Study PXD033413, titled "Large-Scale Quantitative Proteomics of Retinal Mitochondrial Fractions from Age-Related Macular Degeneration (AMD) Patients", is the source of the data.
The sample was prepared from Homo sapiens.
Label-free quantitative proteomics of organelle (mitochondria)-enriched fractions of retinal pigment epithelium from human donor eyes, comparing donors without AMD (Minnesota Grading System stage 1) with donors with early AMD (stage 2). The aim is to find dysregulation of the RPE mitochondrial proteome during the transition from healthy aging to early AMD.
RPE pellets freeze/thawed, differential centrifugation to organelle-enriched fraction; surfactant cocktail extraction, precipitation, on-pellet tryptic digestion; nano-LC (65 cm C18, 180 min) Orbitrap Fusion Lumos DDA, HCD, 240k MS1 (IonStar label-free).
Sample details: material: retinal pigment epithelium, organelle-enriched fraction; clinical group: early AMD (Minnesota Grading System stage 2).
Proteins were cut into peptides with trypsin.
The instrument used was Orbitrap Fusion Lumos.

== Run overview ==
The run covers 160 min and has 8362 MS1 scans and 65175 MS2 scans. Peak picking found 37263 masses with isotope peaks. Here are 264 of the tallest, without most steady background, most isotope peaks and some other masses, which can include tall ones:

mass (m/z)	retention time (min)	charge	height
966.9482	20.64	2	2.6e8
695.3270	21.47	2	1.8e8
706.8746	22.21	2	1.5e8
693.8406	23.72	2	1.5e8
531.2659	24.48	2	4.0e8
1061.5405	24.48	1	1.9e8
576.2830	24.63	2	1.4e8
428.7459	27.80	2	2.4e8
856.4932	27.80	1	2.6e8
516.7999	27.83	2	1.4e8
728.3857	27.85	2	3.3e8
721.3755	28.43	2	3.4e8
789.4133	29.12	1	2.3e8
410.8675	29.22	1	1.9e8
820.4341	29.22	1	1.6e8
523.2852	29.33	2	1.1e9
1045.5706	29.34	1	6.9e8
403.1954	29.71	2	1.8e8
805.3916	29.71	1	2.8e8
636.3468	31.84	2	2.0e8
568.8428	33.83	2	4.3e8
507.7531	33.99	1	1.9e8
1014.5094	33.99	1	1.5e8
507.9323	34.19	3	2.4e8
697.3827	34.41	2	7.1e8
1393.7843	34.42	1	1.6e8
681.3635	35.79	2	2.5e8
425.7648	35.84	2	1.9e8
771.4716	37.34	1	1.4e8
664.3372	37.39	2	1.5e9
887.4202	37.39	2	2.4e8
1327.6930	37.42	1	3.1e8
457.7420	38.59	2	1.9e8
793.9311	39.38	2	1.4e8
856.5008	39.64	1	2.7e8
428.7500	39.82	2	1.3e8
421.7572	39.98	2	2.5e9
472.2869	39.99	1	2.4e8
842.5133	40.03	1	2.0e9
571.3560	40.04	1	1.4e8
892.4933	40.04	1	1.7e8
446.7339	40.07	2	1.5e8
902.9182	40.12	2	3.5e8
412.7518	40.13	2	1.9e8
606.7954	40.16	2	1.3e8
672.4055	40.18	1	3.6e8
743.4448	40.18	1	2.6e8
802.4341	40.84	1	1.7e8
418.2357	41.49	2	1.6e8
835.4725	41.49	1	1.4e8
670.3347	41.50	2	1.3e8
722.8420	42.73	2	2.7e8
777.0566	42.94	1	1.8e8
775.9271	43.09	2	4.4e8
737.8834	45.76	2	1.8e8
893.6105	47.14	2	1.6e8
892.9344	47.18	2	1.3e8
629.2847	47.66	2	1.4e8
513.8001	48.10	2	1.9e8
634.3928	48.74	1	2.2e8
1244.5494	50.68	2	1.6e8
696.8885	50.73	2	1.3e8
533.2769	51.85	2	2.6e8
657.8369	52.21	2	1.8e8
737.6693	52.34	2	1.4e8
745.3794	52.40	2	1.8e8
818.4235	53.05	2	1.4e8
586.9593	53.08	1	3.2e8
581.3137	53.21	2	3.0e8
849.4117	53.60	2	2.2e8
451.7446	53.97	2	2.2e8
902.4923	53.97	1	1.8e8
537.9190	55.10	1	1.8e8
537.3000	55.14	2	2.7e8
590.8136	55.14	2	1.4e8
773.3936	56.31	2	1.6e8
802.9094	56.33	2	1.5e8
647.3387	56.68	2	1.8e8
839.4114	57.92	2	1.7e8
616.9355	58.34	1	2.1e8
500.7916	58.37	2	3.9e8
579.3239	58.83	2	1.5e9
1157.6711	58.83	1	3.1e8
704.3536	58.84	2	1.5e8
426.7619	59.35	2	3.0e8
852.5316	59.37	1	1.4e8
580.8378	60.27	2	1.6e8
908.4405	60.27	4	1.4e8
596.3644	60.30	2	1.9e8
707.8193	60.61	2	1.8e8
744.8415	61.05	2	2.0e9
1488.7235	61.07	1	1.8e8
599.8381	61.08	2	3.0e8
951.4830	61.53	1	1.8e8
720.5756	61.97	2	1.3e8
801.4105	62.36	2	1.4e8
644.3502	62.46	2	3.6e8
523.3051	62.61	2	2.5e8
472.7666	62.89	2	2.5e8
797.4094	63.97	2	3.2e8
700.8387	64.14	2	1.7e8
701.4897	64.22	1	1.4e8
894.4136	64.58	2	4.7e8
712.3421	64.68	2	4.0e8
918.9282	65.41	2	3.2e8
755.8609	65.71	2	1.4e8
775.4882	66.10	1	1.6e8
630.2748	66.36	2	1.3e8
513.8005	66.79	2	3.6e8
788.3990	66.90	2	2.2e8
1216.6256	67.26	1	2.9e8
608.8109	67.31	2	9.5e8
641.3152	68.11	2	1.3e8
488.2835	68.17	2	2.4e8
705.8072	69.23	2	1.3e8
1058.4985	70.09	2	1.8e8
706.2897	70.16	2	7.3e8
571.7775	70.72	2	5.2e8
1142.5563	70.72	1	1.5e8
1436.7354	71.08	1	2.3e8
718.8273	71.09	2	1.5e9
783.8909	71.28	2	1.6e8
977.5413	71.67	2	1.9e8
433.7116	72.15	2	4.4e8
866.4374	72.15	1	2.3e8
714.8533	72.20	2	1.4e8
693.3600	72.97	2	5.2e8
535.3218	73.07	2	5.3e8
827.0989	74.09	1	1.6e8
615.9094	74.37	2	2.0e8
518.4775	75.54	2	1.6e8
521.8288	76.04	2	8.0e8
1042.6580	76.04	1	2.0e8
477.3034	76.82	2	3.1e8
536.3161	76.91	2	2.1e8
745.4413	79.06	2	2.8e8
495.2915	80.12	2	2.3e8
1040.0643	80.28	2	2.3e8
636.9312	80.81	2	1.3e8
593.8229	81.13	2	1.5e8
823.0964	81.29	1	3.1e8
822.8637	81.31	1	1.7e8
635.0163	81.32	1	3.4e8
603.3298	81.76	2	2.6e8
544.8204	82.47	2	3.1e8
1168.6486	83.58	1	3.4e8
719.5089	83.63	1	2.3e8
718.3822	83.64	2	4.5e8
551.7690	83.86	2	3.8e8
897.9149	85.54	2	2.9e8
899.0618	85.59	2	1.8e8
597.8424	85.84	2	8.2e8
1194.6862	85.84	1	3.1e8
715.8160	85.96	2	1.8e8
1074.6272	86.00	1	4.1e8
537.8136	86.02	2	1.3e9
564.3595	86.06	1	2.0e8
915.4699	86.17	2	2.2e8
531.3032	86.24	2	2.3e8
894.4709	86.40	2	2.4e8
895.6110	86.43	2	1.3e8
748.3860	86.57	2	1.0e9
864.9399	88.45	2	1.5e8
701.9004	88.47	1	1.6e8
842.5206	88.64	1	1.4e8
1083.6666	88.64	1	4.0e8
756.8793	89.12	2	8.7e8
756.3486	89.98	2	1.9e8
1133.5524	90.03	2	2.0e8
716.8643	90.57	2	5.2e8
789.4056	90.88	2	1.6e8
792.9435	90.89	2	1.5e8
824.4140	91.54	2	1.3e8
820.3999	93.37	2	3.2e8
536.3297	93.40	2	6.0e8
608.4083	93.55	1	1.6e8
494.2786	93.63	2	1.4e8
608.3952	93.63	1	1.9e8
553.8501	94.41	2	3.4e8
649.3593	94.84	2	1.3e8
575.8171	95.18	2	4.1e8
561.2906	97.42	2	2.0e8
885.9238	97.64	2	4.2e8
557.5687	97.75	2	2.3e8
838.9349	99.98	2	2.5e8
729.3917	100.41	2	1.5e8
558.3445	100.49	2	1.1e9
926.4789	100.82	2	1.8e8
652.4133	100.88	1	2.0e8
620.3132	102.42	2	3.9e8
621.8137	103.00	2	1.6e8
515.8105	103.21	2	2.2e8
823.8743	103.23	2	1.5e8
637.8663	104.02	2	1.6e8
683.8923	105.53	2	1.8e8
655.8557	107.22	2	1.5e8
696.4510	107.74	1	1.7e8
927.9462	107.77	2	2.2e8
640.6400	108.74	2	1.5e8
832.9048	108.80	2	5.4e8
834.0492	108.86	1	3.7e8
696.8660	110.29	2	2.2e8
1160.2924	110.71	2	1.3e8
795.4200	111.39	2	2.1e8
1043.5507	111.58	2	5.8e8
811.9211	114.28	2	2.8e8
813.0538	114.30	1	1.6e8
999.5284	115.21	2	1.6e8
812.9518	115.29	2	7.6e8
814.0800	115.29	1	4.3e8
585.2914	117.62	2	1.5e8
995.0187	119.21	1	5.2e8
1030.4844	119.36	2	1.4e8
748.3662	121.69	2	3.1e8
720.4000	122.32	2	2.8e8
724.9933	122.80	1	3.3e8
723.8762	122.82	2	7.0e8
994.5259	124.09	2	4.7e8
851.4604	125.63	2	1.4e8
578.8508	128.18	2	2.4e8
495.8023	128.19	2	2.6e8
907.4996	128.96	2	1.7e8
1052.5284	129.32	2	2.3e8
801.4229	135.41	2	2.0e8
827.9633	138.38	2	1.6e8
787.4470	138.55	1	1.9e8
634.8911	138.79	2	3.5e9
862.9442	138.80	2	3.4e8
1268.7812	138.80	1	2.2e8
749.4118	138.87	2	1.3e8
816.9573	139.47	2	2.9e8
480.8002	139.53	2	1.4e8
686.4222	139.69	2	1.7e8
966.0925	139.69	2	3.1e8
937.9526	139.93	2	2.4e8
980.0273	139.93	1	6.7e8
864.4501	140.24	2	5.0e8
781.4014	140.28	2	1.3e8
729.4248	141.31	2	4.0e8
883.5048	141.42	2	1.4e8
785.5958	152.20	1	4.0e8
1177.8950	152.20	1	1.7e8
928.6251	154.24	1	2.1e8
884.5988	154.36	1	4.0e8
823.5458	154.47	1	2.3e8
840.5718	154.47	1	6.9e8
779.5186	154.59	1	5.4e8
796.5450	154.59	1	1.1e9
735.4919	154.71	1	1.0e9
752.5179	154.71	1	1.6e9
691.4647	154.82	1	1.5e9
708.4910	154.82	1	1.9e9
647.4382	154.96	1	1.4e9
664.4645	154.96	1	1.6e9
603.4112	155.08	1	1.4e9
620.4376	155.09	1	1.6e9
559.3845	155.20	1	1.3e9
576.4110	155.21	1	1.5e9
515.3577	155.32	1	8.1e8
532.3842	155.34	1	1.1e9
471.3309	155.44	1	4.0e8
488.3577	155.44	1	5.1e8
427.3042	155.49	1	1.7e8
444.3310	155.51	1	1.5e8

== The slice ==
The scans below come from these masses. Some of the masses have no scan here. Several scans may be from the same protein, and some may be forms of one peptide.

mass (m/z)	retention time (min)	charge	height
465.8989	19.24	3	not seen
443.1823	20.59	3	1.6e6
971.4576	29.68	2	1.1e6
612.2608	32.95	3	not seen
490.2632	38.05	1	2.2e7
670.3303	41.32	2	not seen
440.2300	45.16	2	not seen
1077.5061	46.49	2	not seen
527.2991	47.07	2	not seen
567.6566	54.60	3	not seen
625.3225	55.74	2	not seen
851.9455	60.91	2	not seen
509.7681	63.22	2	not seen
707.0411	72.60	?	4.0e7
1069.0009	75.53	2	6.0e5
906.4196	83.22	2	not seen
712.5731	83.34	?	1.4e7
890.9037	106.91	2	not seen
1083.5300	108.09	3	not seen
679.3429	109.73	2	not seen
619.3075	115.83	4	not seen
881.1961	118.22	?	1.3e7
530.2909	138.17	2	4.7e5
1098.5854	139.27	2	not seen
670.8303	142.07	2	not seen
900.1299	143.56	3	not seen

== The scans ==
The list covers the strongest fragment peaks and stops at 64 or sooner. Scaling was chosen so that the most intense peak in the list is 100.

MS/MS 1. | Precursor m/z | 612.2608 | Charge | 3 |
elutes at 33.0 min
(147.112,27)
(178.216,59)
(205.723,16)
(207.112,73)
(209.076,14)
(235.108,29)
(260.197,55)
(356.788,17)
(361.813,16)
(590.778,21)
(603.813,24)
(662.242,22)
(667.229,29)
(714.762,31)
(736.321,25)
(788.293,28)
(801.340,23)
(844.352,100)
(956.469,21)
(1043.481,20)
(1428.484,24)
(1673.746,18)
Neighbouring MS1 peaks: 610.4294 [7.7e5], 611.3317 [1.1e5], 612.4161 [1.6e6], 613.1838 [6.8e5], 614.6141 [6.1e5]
Peptide: FSEMC[Carbamidomethyl]HSSHDDLEIK
Chance of being right: 99%
Close rivals: none
From: Protein EFR3 homolog B (EFR3B, Q9Y2G0)
Fragment matches: 147.112 y1 | 207.112 a2 | 235.108 b2 | 260.197 y2 | 590.778 y10^2 | 667.229 b11^2 | 714.762 b12-18^2 | 736.321 y12^2 | 788.293 b13^2 | 844.352 y14^2 | 956.469 y8 | 1043.481 y9

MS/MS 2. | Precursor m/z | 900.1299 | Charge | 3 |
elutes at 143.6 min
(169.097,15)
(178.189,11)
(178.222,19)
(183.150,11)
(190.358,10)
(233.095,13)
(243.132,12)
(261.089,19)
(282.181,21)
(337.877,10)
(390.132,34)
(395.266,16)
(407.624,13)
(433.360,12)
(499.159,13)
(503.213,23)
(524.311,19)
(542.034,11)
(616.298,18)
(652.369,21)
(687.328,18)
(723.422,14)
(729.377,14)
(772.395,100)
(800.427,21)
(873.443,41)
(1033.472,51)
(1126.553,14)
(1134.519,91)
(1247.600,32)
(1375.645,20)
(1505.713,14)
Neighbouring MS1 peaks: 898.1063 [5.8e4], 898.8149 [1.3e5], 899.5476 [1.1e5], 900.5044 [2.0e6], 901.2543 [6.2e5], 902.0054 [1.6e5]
Peptide: MEELLLAPALLEQLTC[Carbamidomethyl]TPGSGELGR
Chance of being right: 99%
Close rivals: none
From: ATP-binding cassette sub-family A member 2 (ABCA2, Q9BZC7)
Fragment matches: 169.097 int AP | 233.095 a2 | 243.132 int EL | 261.089 b2 | 282.181 int LAP | 390.132 b3 | 395.266 int LLAP | 503.213 b4 | 616.298 b5 | 652.369 int PALLEQ | 729.377 b6 | 772.395 y8 | 800.427 b7 | 873.443 y9 | 1033.472 y10 | 1134.519 y11 | 1247.600 y12 | 1375.645 y13

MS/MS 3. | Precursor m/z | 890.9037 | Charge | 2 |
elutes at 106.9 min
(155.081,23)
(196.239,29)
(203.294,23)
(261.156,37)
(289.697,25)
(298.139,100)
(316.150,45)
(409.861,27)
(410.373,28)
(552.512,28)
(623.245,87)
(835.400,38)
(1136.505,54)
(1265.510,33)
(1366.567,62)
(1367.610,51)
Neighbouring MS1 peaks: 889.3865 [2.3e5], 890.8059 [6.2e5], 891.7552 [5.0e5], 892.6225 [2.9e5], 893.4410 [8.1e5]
Peptide: DSIVTEWDLVC[Carbamidomethyl]N[Deamidated]SNK
Chance of being right: 45%
Close rivals: DSIVTEWDLVC[Carbamidomethyl]NSN[Deamidated]K (40%)
The doubt is over which residue is modified.
From: Organic anion transporter 3 (SLC22A8, Q8TCC7)
Fragment matches (best match): 261.156 y2 | 298.139 b3-18 | 316.150 b3 | 623.245 y5 | 835.400 y7 | 1136.505 y9

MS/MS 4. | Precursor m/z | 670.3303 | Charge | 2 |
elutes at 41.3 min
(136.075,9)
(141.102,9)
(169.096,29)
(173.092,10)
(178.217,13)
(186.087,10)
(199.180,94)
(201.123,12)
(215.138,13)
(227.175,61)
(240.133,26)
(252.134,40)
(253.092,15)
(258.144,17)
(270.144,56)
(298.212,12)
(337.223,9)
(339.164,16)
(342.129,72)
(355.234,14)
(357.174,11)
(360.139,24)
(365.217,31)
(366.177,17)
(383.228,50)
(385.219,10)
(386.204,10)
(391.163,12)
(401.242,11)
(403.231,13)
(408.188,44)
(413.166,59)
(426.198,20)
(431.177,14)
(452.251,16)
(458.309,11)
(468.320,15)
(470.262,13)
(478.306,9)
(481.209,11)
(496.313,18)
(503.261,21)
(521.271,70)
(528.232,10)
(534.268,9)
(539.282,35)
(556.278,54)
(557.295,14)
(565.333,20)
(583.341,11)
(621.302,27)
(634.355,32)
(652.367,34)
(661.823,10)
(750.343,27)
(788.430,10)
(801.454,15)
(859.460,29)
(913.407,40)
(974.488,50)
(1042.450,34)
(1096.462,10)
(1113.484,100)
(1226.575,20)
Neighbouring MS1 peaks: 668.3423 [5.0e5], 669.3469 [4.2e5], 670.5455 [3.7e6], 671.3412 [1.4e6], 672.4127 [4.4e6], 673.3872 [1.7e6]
Peptide: ILAEYESMQQK
Chance of being right: 99%
Close rivals: none
From: Cyclic nucleotide-gated channel alpha-1 (CNGA1, P29973)
Fragment matches: 136.075 immonium Y | 199.180 a2 | 227.175 b2 | 258.144 y2-17 | 298.212 b3 | 385.219 y3-18 | 386.204 y3-17 | 403.231 y3 | 534.268 y4 | 621.302 y5 | 661.823 precursor-17^2 | 750.343 y6 | 913.407 y7 | 1042.450 y8 | 1096.462 y9-17 | 1113.484 y9 | 1226.575 y10

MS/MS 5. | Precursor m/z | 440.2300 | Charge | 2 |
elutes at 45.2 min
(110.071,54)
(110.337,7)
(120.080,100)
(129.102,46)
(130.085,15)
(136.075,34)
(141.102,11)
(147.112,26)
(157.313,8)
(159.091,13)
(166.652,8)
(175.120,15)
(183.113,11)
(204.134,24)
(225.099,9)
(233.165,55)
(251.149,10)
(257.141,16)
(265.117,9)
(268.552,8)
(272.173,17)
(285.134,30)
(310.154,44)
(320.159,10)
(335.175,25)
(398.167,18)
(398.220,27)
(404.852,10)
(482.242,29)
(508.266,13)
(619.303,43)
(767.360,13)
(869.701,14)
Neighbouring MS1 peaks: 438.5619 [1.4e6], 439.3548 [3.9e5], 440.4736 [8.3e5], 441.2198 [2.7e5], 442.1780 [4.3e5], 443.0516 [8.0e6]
Peptide: FIHFMGK
Chance of being right: 99%
Close rivals: none
From: ADP-dependent glucokinase (ADPGK, Q9BRR6)
Fragment matches: 110.071 immonium H | 120.080 immonium F | 129.102 y1-18 | 130.085 y1-17 | 147.112 y1 | 204.134 y2 | 233.165 a2 | 251.149 int IH | 257.141 int HF-28 | 285.134 int HF | 310.154 y5^2 | 335.175 y3 | 398.220 b3 | 482.242 y4 | 619.303 y5

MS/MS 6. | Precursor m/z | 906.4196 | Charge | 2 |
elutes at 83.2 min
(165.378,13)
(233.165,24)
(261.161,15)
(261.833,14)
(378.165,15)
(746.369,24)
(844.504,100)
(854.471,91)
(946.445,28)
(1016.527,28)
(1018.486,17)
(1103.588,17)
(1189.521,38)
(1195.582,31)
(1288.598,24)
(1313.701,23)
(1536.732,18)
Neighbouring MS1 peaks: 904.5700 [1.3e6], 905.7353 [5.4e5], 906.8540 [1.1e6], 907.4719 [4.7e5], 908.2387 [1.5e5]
Peptide: FQTFVQDAESNPLC[Carbamidomethyl]R
Chance of being right: 90%
Close rivals: none
From: Rho guanine nucleotide exchange factor 12 (ARHGEF12, Q9NZN5)
Fragment matches: 746.369 y6 | 946.445 y8 | 1189.521 y10 | 1288.598 y11 | 1536.732 y13

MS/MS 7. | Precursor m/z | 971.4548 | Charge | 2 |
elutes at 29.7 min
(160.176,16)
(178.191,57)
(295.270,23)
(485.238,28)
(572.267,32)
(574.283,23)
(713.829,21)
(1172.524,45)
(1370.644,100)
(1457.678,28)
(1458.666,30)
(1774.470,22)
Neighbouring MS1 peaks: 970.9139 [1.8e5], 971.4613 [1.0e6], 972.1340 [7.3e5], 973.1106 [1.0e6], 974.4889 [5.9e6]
Peptide: SPTAQSPTPSVEADSPDQK
Chance of being right: 60%
Close rivals: none
From: GRAM domain-containing protein 2B (GRAMD2B, Q96HH9), if the peptide is right
Fragment matches: 485.238 b5 | 572.267 b6 | 574.283 y5 | 1370.644 y13 | 1457.678 y14

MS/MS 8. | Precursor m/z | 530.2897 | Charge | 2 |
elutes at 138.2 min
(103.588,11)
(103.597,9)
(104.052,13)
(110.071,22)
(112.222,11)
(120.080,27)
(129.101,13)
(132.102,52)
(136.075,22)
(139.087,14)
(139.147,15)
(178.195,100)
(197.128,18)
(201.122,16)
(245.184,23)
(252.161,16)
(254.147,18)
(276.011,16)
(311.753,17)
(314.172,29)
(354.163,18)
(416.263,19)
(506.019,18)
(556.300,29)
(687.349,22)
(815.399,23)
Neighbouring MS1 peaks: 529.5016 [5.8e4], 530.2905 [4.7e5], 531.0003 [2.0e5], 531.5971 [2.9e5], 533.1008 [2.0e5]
Peptide: IAELEMQLL
Chance of being right: 99%
Close rivals: none
From: Sterol 26-hydroxylase, mitochondrial (CYP27A1, Q02318)
Fragment matches: 104.052 immonium M | 132.102 y1 | 245.184 y2 | 314.172 b3 | 556.300 b5 | 687.349 b6 | 815.399 b7

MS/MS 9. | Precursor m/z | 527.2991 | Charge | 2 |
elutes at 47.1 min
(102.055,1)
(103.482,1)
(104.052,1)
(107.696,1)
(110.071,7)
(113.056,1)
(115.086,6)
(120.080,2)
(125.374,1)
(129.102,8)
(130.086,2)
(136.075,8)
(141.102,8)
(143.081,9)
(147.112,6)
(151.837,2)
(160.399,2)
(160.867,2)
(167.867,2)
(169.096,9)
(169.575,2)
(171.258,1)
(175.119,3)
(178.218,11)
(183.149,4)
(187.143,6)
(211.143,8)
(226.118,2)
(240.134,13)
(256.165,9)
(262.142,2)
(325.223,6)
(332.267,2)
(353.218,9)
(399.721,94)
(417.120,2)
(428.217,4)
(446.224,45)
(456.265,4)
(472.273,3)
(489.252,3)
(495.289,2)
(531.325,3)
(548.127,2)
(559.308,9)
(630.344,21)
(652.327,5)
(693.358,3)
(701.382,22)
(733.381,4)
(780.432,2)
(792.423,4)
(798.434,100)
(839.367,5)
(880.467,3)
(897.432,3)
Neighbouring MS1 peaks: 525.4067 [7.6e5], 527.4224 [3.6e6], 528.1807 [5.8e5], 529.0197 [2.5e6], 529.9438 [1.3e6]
Peptide: AAIPAALPSDK
Chance of being right: 99%
Close rivals: none
From: Sterol 26-hydroxylase, mitochondrial (CYP27A1, Q02318)
Fragment matches: 115.086 a2 | 129.102 y1-18 | 130.086 y1-17 | 141.102 int PA-28 | 143.081 b2 | 147.112 y1 | 169.096 int PA | 183.149 int IP-28 | 211.143 int IP | 240.134 int PAA | 256.165 b3 | 262.142 y2 | 325.223 a4 | 353.218 b4 | 399.721 y8^2 | 428.217 y4-18 | 446.224 y4 | 456.265 y9^2 | 495.289 b6 | 559.308 y5 | 630.344 y6 | 701.382 y7 | 798.434 y8

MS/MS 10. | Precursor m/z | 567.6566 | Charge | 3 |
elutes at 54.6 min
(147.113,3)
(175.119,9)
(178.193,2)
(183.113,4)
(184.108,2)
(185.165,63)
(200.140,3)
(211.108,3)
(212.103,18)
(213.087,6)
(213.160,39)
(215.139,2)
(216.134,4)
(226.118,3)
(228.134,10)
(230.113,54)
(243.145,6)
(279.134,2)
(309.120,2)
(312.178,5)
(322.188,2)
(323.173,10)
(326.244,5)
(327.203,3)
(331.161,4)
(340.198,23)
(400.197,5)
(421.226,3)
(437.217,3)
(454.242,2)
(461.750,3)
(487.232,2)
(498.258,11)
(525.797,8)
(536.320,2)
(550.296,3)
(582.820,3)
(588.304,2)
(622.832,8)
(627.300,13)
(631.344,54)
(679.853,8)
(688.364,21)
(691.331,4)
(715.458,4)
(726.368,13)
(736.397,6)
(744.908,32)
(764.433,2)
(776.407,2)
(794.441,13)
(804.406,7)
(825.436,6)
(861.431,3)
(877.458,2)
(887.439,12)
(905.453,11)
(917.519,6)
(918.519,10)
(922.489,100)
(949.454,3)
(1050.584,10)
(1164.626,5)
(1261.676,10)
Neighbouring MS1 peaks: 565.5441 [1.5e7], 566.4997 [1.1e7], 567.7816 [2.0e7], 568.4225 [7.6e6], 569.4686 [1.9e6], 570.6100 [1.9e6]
Peptide: IVLNPNKPVVEWHR
Chance of being right: 99%
Close rivals: none
From: ADP-dependent glucokinase (ADPGK, Q9BRR6)
Fragment matches: 175.119 y1 | 184.108 int NP-28 | 185.165 a2 | 200.140 int LN-28 | 212.103 int NP | 213.160 b2 | 228.134 int LN | 243.145 int NK | 312.178 y2 | 326.244 b3 | 327.203 int VLN | 340.198 int PNK | 454.242 int NPNK | 461.750 y7^2 | 498.258 y3 | 525.797 y8^2 | 536.320 int PNKPV | 582.820 y9^2 | 622.832 y10-17^2 | 627.300 y4 | 631.344 y10^2 | 679.853 y11-17^2 | 688.364 y11^2 | 726.368 y5 | 736.397 y12-17^2 | 744.908 y12^2 | 794.441 y13^2 | 825.436 y6 | 922.489 y7 | 1050.584 y8 | 1164.626 y9 | 1261.676 y10

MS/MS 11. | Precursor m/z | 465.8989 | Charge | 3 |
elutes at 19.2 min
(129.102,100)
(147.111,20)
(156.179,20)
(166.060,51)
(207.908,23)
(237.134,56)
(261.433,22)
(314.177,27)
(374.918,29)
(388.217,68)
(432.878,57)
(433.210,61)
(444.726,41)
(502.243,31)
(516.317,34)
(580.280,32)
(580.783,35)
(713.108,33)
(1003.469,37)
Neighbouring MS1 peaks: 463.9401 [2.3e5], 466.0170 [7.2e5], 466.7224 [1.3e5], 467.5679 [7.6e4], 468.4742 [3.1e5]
Peptide: VHGVDGGEEKPSGK
Chance of being right: 90%
Close rivals: none
From: Zinc finger protein 536 (ZNF536, O15090)
Fragment matches: 129.102 y1-18 | 147.111 y1 | 237.134 b2 | 314.177 y6-18^2 | 388.217 y4 | 432.878 y13^3 | 433.210 y13^3 isotope | 444.726 y9^2 | 502.243 y10^2 | 516.317 y5 | 580.280 y12^2 | 580.783 y12^2 isotope | 1003.469 y10

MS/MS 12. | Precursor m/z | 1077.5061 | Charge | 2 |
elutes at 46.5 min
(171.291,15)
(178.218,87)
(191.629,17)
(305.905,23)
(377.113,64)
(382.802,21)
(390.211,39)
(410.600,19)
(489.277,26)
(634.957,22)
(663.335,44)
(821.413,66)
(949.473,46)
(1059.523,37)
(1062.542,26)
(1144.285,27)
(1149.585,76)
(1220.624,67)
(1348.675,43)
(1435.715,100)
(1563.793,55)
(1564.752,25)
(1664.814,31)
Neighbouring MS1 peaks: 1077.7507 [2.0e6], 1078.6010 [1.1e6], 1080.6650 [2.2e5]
Peptide: C[Carbamidomethyl]SELTQSQASLQSASSVGSAR
Chance of being right: 99%
Close rivals: none
From: ATP-binding cassette sub-family A member 2 (ABCA2, Q9BZC7)
Fragment matches: 377.113 b3 | 390.211 y4 | 489.277 y5 | 663.335 y7 | 821.413 y9 | 949.473 y10 | 1062.542 y11 | 1149.585 y12 | 1220.624 y13 | 1348.675 y14 | 1435.715 y15 | 1563.793 y16 | 1664.814 y17

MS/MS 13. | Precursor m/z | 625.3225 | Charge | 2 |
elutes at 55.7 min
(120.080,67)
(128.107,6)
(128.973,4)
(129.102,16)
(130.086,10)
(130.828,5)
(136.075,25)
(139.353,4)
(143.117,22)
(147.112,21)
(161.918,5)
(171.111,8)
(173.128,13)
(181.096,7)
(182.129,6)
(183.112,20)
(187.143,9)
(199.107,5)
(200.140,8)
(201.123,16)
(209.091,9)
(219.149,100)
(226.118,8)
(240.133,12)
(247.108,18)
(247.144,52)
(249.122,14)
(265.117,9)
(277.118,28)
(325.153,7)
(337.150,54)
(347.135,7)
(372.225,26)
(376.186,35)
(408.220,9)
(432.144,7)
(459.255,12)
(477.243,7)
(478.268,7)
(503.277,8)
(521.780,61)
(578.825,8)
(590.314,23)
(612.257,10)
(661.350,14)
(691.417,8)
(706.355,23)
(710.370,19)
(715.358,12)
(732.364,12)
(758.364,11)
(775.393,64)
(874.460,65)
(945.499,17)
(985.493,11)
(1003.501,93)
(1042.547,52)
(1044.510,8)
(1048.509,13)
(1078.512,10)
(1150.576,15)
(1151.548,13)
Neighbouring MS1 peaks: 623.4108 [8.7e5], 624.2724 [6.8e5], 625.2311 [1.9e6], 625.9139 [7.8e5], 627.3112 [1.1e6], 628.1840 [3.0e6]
Peptide: VFEVNASNLEK
Chance of being right: 99%
Close rivals: none
From: Leucine--tRNA ligase, cytoplasmic (LARS1, Q9P2J5)
Fragment matches: 120.080 immonium F | 129.102 y1-18 | 130.086 y1-17 | 147.112 y1 | 219.149 a2 | 247.144 b2 | 249.122 int FE-28 | 277.118 int FE | 376.186 b3 | 503.277 y4 | 590.314 y5 | 661.350 y6 | 758.364 y7-17 | 775.393 y7 | 874.460 y8 | 985.493 y9-18 | 1003.501 y9 | 1150.576 y10

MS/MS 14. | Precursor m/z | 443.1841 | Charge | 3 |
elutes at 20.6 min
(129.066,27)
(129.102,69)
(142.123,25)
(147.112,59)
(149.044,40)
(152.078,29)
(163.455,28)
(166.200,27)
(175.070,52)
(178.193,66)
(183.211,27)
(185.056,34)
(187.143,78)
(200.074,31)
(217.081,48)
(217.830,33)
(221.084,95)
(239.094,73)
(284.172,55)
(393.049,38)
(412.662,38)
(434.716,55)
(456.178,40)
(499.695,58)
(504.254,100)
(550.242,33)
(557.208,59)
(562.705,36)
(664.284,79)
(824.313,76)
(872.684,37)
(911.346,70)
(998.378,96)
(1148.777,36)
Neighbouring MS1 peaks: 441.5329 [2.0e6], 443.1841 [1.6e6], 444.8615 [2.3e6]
Peptide: LTDSSC[Carbamidomethyl]C[Carbamidomethyl]GYHK
Chance of being right: 99%
Close rivals: none
From: Protein sel-1 homolog 3 (SEL1L3, Q68CR1)
Fragment matches: 129.102 y1-18 | 147.112 y1 | 175.070 int SS | 187.143 a2 | 217.081 int TD | 284.172 y2 | 412.662 y6^2 | 456.178 y7^2 | 499.695 y8^2 | 504.254 y4 | 557.208 y9^2 | 664.284 y5 | 824.313 y6 | 911.346 y7 | 998.378 y8

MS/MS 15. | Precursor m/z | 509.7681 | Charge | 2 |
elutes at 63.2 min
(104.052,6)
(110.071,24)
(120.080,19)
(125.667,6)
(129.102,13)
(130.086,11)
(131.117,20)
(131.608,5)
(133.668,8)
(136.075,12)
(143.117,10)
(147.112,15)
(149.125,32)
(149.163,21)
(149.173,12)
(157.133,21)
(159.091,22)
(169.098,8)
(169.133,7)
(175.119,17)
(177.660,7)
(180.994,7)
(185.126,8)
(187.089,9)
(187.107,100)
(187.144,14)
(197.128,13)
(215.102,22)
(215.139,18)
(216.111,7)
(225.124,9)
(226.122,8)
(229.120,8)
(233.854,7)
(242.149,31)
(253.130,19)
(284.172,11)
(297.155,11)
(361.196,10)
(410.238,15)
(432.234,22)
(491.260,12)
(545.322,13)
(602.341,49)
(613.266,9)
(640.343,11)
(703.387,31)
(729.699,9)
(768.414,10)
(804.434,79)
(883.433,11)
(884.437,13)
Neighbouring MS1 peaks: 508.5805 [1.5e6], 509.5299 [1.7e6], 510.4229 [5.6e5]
Peptide: DVTTGIAWR
Chance of being right: 99%
Close rivals: none
From: GATOR2 complex protein WDR24 (WDR24, Q96S15)
Fragment matches: 157.133 int IA-28 | 159.091 immonium W | 175.119 y1 | 185.126 int IA | 187.107 a2 | 215.102 b2 | 242.149 int GIA | 361.196 y2 | 432.234 y3 | 545.322 y4 | 602.341 y5 | 703.387 y6 | 804.434 y7

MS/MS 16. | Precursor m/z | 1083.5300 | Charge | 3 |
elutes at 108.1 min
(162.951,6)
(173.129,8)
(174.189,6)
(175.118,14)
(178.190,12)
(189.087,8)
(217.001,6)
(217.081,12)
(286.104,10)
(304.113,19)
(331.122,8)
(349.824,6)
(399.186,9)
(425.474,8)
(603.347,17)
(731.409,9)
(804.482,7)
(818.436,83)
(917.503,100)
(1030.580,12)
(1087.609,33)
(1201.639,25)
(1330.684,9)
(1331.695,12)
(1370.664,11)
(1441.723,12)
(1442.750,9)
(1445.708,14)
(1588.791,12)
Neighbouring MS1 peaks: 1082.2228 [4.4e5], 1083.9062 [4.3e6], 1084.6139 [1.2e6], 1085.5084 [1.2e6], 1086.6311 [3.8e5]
Peptide: SESLQQNLLHGYAFSQDENGIVSQSEVIR
Chance of being right: 99%
Close rivals: none
From: Phospholipid-transporting ATPase IA (ATP8A1, Q9Y2Q0)
Fragment matches: 175.118 y1 | 189.087 a2 | 217.081 b2 | 286.104 b3-18 | 304.113 b3 | 331.122 int SQD | 399.186 b4-18 | 603.347 y5 | 731.409 y6 | 818.436 y7 | 917.503 y8 | 1030.580 y9 | 1087.609 y10 | 1201.639 y11 | 1330.684 y12 | 1331.695 y12 isotope | 1370.664 b12 | 1441.723 b13 | 1445.708 y13 | 1588.791 b14

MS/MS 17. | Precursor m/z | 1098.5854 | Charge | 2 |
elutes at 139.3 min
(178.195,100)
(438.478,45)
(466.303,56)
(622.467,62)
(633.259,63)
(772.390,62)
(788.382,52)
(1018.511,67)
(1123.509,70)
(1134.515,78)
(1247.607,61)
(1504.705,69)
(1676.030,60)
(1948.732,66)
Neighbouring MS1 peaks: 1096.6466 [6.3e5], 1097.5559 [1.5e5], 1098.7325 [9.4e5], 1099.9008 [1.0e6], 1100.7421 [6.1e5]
Relative to scan 2, this peptide measures about 502.21 Da lighter. Shared peaks include that scan's y8, y11 and y12.
Peptide: LLAPALLEQLTC[Carbamidomethyl]TPGSGELGR
Chance of being right: 90%
Close rivals: none
From: ATP-binding cassette sub-family A member 2 (ABCA2, Q9BZC7)
Fragment matches: 466.303 b5 | 772.390 y8 | 1134.515 y11 | 1247.607 y12 | 1504.705 y14

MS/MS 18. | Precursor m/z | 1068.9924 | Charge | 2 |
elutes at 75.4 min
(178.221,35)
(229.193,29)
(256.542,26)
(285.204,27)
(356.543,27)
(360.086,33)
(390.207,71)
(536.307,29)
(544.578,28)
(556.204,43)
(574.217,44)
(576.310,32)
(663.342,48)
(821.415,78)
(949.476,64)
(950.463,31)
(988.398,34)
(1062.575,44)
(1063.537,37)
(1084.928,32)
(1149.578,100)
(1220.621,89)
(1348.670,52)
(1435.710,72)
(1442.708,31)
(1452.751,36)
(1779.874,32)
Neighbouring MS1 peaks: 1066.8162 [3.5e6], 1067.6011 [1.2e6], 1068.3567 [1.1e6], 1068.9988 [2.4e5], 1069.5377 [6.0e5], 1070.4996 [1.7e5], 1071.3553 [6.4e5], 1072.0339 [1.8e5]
Relative to scan 12, this peptide measures about 17.03 Da lighter. The peaks in common include that scan's y4, y7, y9, y10, y12, y13, y14 and y15. Shifted by that mass: scan 12's b3 to 360.086.
Peptide: C[Pyro-carbamidomethyl]SELTQSQASLQSASSVGSAR
Chance of being right: 70%
Close rivals: none
From: ATP-binding cassette sub-family A member 2 (ABCA2, Q9BZC7), if the peptide is right
Fragment matches: 360.086 b3 | 390.207 y4 | 556.204 b5-18 | 574.217 b5 | 576.310 y6 | 663.342 y7 | 821.415 y9 | 949.476 y10 | 988.398 b9 | 1062.575 y11 | 1149.578 y12 | 1220.621 y13 | 1348.670 y14 | 1435.710 y15

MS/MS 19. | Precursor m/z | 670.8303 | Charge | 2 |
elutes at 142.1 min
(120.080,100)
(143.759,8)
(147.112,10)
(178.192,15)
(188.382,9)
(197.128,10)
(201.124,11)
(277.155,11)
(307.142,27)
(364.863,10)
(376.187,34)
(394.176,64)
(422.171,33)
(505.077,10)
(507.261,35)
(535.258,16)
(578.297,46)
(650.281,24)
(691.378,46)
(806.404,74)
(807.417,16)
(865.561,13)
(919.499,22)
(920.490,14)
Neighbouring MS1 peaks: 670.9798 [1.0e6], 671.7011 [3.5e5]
Peptide: [Gln->pyro-Glu]-QYFLDLALSC[Carbamidomethyl]K
Chance of being right: 99%
Close rivals: none
From: Phospholipid-transporting ATPase IA (ATP8A1, Q9Y2Q0)
Fragment matches: 120.080 immonium F | 147.112 y1 | 201.124 int LS | 307.142 y2 | 376.187 int FLD | 394.176 y3 | 422.171 b3 | 507.261 y4 | 535.258 b4 | 578.297 y5 | 650.281 b5 | 691.378 y6 | 806.404 y7 | 919.499 y8

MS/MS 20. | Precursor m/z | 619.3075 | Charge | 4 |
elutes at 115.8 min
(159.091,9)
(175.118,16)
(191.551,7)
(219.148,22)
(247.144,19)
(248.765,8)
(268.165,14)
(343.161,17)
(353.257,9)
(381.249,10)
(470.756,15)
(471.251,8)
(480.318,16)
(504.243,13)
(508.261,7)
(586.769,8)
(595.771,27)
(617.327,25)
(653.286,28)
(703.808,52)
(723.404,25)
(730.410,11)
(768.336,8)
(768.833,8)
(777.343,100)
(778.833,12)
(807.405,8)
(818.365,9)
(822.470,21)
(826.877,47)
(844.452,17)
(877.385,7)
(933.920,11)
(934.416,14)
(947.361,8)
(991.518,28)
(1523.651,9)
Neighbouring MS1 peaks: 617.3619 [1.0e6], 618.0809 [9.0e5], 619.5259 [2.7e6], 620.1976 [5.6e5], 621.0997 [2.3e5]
Peptide: GPLLVQDVVFTDEMAHFDRER
Chance of being right: 98%
Close rivals: none
From: Catalase (CAT, P04040)
Fragment matches: 175.118 y1 | 219.148 int VF-28 | 247.144 int VF | 268.165 b3 | 343.161 int VQD | 381.249 b4 | 480.318 b5 | 586.769 y9-18^2 | 595.771 y9^2 | 653.286 y10^2 | 703.808 y11^2 | 723.404 b7 | 768.336 y12-18^2 | 768.833 y12-17^2 | 777.343 y12^2 | 818.365 y13-17^2 | 822.470 b8 | 826.877 y13^2 | 933.920 y15^2 | 934.416 y15^2 isotope

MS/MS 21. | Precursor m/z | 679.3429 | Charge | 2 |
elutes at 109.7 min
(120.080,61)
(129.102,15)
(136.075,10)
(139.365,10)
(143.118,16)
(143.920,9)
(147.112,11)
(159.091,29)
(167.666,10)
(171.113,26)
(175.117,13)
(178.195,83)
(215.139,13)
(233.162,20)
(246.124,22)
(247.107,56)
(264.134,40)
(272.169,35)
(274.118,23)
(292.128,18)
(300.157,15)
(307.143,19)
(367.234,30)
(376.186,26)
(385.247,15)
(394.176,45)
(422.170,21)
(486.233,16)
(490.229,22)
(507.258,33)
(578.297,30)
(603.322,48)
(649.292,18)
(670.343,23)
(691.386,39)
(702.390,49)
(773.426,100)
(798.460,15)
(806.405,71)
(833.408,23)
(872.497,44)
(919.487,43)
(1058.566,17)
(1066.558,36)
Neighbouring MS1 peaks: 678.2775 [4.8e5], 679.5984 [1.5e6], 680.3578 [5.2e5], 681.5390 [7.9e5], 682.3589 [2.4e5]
Compared with scan 19, the neutral mass is about 17.03 Da heavier. Recurring here: scan 19's y1, y2, y3, y4, y5, y6, y7 and y8.
Peptide: QYFLDLALSC[Carbamidomethyl]K
Chance of being right: 99%
Close rivals: none
From: Phospholipid-transporting ATPase IA (ATP8A1, Q9Y2Q0)
Fragment matches: 120.080 immonium F | 129.102 y1-18 | 136.075 immonium Y | 147.112 y1 | 264.134 a2 | 274.118 b2-18 | 292.128 b2 | 300.157 int DLA | 307.143 y2 | 376.186 int FLD | 385.247 int LALS | 394.176 y3 | 422.170 b3-17 | 490.229 y4-17 | 507.258 y4 | 578.297 y5 | 649.292 b5-18 | 670.343 precursor-18^2 | 691.386 y6 | 806.405 y7 | 833.408 b7-18 | 919.487 y8 | 1066.558 y9

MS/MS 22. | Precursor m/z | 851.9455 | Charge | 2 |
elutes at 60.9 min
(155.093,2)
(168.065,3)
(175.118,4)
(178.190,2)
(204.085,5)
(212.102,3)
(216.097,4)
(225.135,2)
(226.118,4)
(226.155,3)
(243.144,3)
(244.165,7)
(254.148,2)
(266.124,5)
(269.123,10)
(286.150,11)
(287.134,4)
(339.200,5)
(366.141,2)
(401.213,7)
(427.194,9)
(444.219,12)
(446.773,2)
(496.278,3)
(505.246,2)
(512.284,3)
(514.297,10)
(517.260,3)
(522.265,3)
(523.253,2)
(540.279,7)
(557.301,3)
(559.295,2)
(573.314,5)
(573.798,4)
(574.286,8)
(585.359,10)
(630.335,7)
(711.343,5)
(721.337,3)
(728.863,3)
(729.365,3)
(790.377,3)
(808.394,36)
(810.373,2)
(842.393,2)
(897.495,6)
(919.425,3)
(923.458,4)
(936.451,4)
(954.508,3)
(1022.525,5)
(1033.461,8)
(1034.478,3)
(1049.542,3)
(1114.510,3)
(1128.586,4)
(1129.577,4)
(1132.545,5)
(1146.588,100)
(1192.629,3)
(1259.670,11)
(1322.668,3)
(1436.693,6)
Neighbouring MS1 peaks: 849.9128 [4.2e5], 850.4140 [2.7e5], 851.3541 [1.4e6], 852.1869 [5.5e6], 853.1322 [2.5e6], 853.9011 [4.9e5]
Peptide: ASQ[Deamidated]RIPLQPHGPGLGSS
Chance of being right: 90%
Close rivals: none
From: Organic anion transporter 3 (SLC22A8, Q8TCC7)
Fragment matches: 212.102 int GPG | 226.118 int QP | 286.150 int Q[Deamidated]R | 339.200 int PLQ | 427.194 b4-17 | 444.219 b4 | 517.260 y6 | 540.279 b5-17 | 557.301 b5 | 559.295 int PHGPGL | 573.314 int PLQPH | 573.798 y12^2 | 574.286 y7 | 630.335 y13^2 | 711.343 y8 | 790.377 y9-18 | 808.394 y9 | 919.425 y10-17 | 936.451 y10 | 1049.542 y11 | 1128.586 y12-18 | 1146.588 y12 | 1259.670 y13

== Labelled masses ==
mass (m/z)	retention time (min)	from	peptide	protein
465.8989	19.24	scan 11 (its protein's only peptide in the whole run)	VHGVDGGEEKPSGK	ZNF536 (rests on one peptide)
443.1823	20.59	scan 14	LTDSSC[Carbamidomethyl]C[Carbamidomethyl]GYHK	SEL1L3
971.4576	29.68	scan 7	SPTAQSPTPSVEADSPDQK (uncertain)	GRAMD2B, if the peptide is right
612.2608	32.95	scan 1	FSEMC[Carbamidomethyl]HSSHDDLEIK	EFR3B
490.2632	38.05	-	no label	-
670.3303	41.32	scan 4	ILAEYESMQQK	CNGA1
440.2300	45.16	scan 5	FIHFMGK	ADPGK
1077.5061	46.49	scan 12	C[Carbamidomethyl]SELTQSQASLQSASSVGSAR	ABCA2
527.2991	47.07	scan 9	AAIPAALPSDK	CYP27A1
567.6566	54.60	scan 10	IVLNPNKPVVEWHR	ADPGK
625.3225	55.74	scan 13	VFEVNASNLEK	LARS1
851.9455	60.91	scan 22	ASQ[Deamidated]RIPLQPHGPGLGSS	SLC22A8
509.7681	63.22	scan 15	DVTTGIAWR	WDR24
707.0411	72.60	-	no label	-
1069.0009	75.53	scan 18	C[Pyro-carbamidomethyl]SELTQSQASLQSASSVGSAR (uncertain)	ABCA2, if the peptide is right
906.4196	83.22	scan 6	FQTFVQDAESNPLC[Carbamidomethyl]R	ARHGEF12
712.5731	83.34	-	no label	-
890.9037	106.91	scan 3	DSIVTEWDLVC[Carbamidomethyl]N[Deamidated]SNK (site uncertain)	SLC22A8
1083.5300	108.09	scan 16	SESLQQNLLHGYAFSQDENGIVSQSEVIR	ATP8A1
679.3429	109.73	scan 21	QYFLDLALSC[Carbamidomethyl]K	ATP8A1
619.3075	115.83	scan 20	GPLLVQDVVFTDEMAHFDRER	CAT
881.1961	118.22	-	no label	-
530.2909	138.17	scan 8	IAELEMQLL	CYP27A1
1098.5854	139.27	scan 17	LLAPALLEQLTC[Carbamidomethyl]TPGSGELGR	ABCA2
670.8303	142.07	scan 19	[Gln->pyro-Glu]-QYFLDLALSC[Carbamidomethyl]K	ATP8A1
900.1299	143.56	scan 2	MEELLLAPALLEQLTC[Carbamidomethyl]TPGSGELGR	ABCA2

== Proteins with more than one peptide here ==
- Scans 2, 12 and 17: 3 peptides of ATP-binding cassette sub-family A member 2 (ABCA2, Q9BZC7). These scans cover residues 224-248 and 1362-1382 of its 2435 residues. Scan 18 may belong here too.
- Scans 3 and 22: 2 peptides of Organic anion transporter 3 (SLC22A8, Q8TCC7). These scans cover residues 106-120 and 526-542 of its 542 residues.
- Scans 5 and 10: 2 peptides of ADP-dependent glucokinase (ADPGK, Q9BRR6). These scans cover residues 119-125 and 444-457 of its 497 residues.
- Scans 8 and 9: 2 peptides of Sterol 26-hydroxylase, mitochondrial (CYP27A1, Q02318). These scans cover residues 29-39 and 481-489 of its 531 residues.
- Scans 16, 19 and 21: 2 peptides of Phospholipid-transporting ATPase IA (ATP8A1, Q9Y2Q0). These scans cover residues 759-769 and 1124-1152 of its 1164 residues.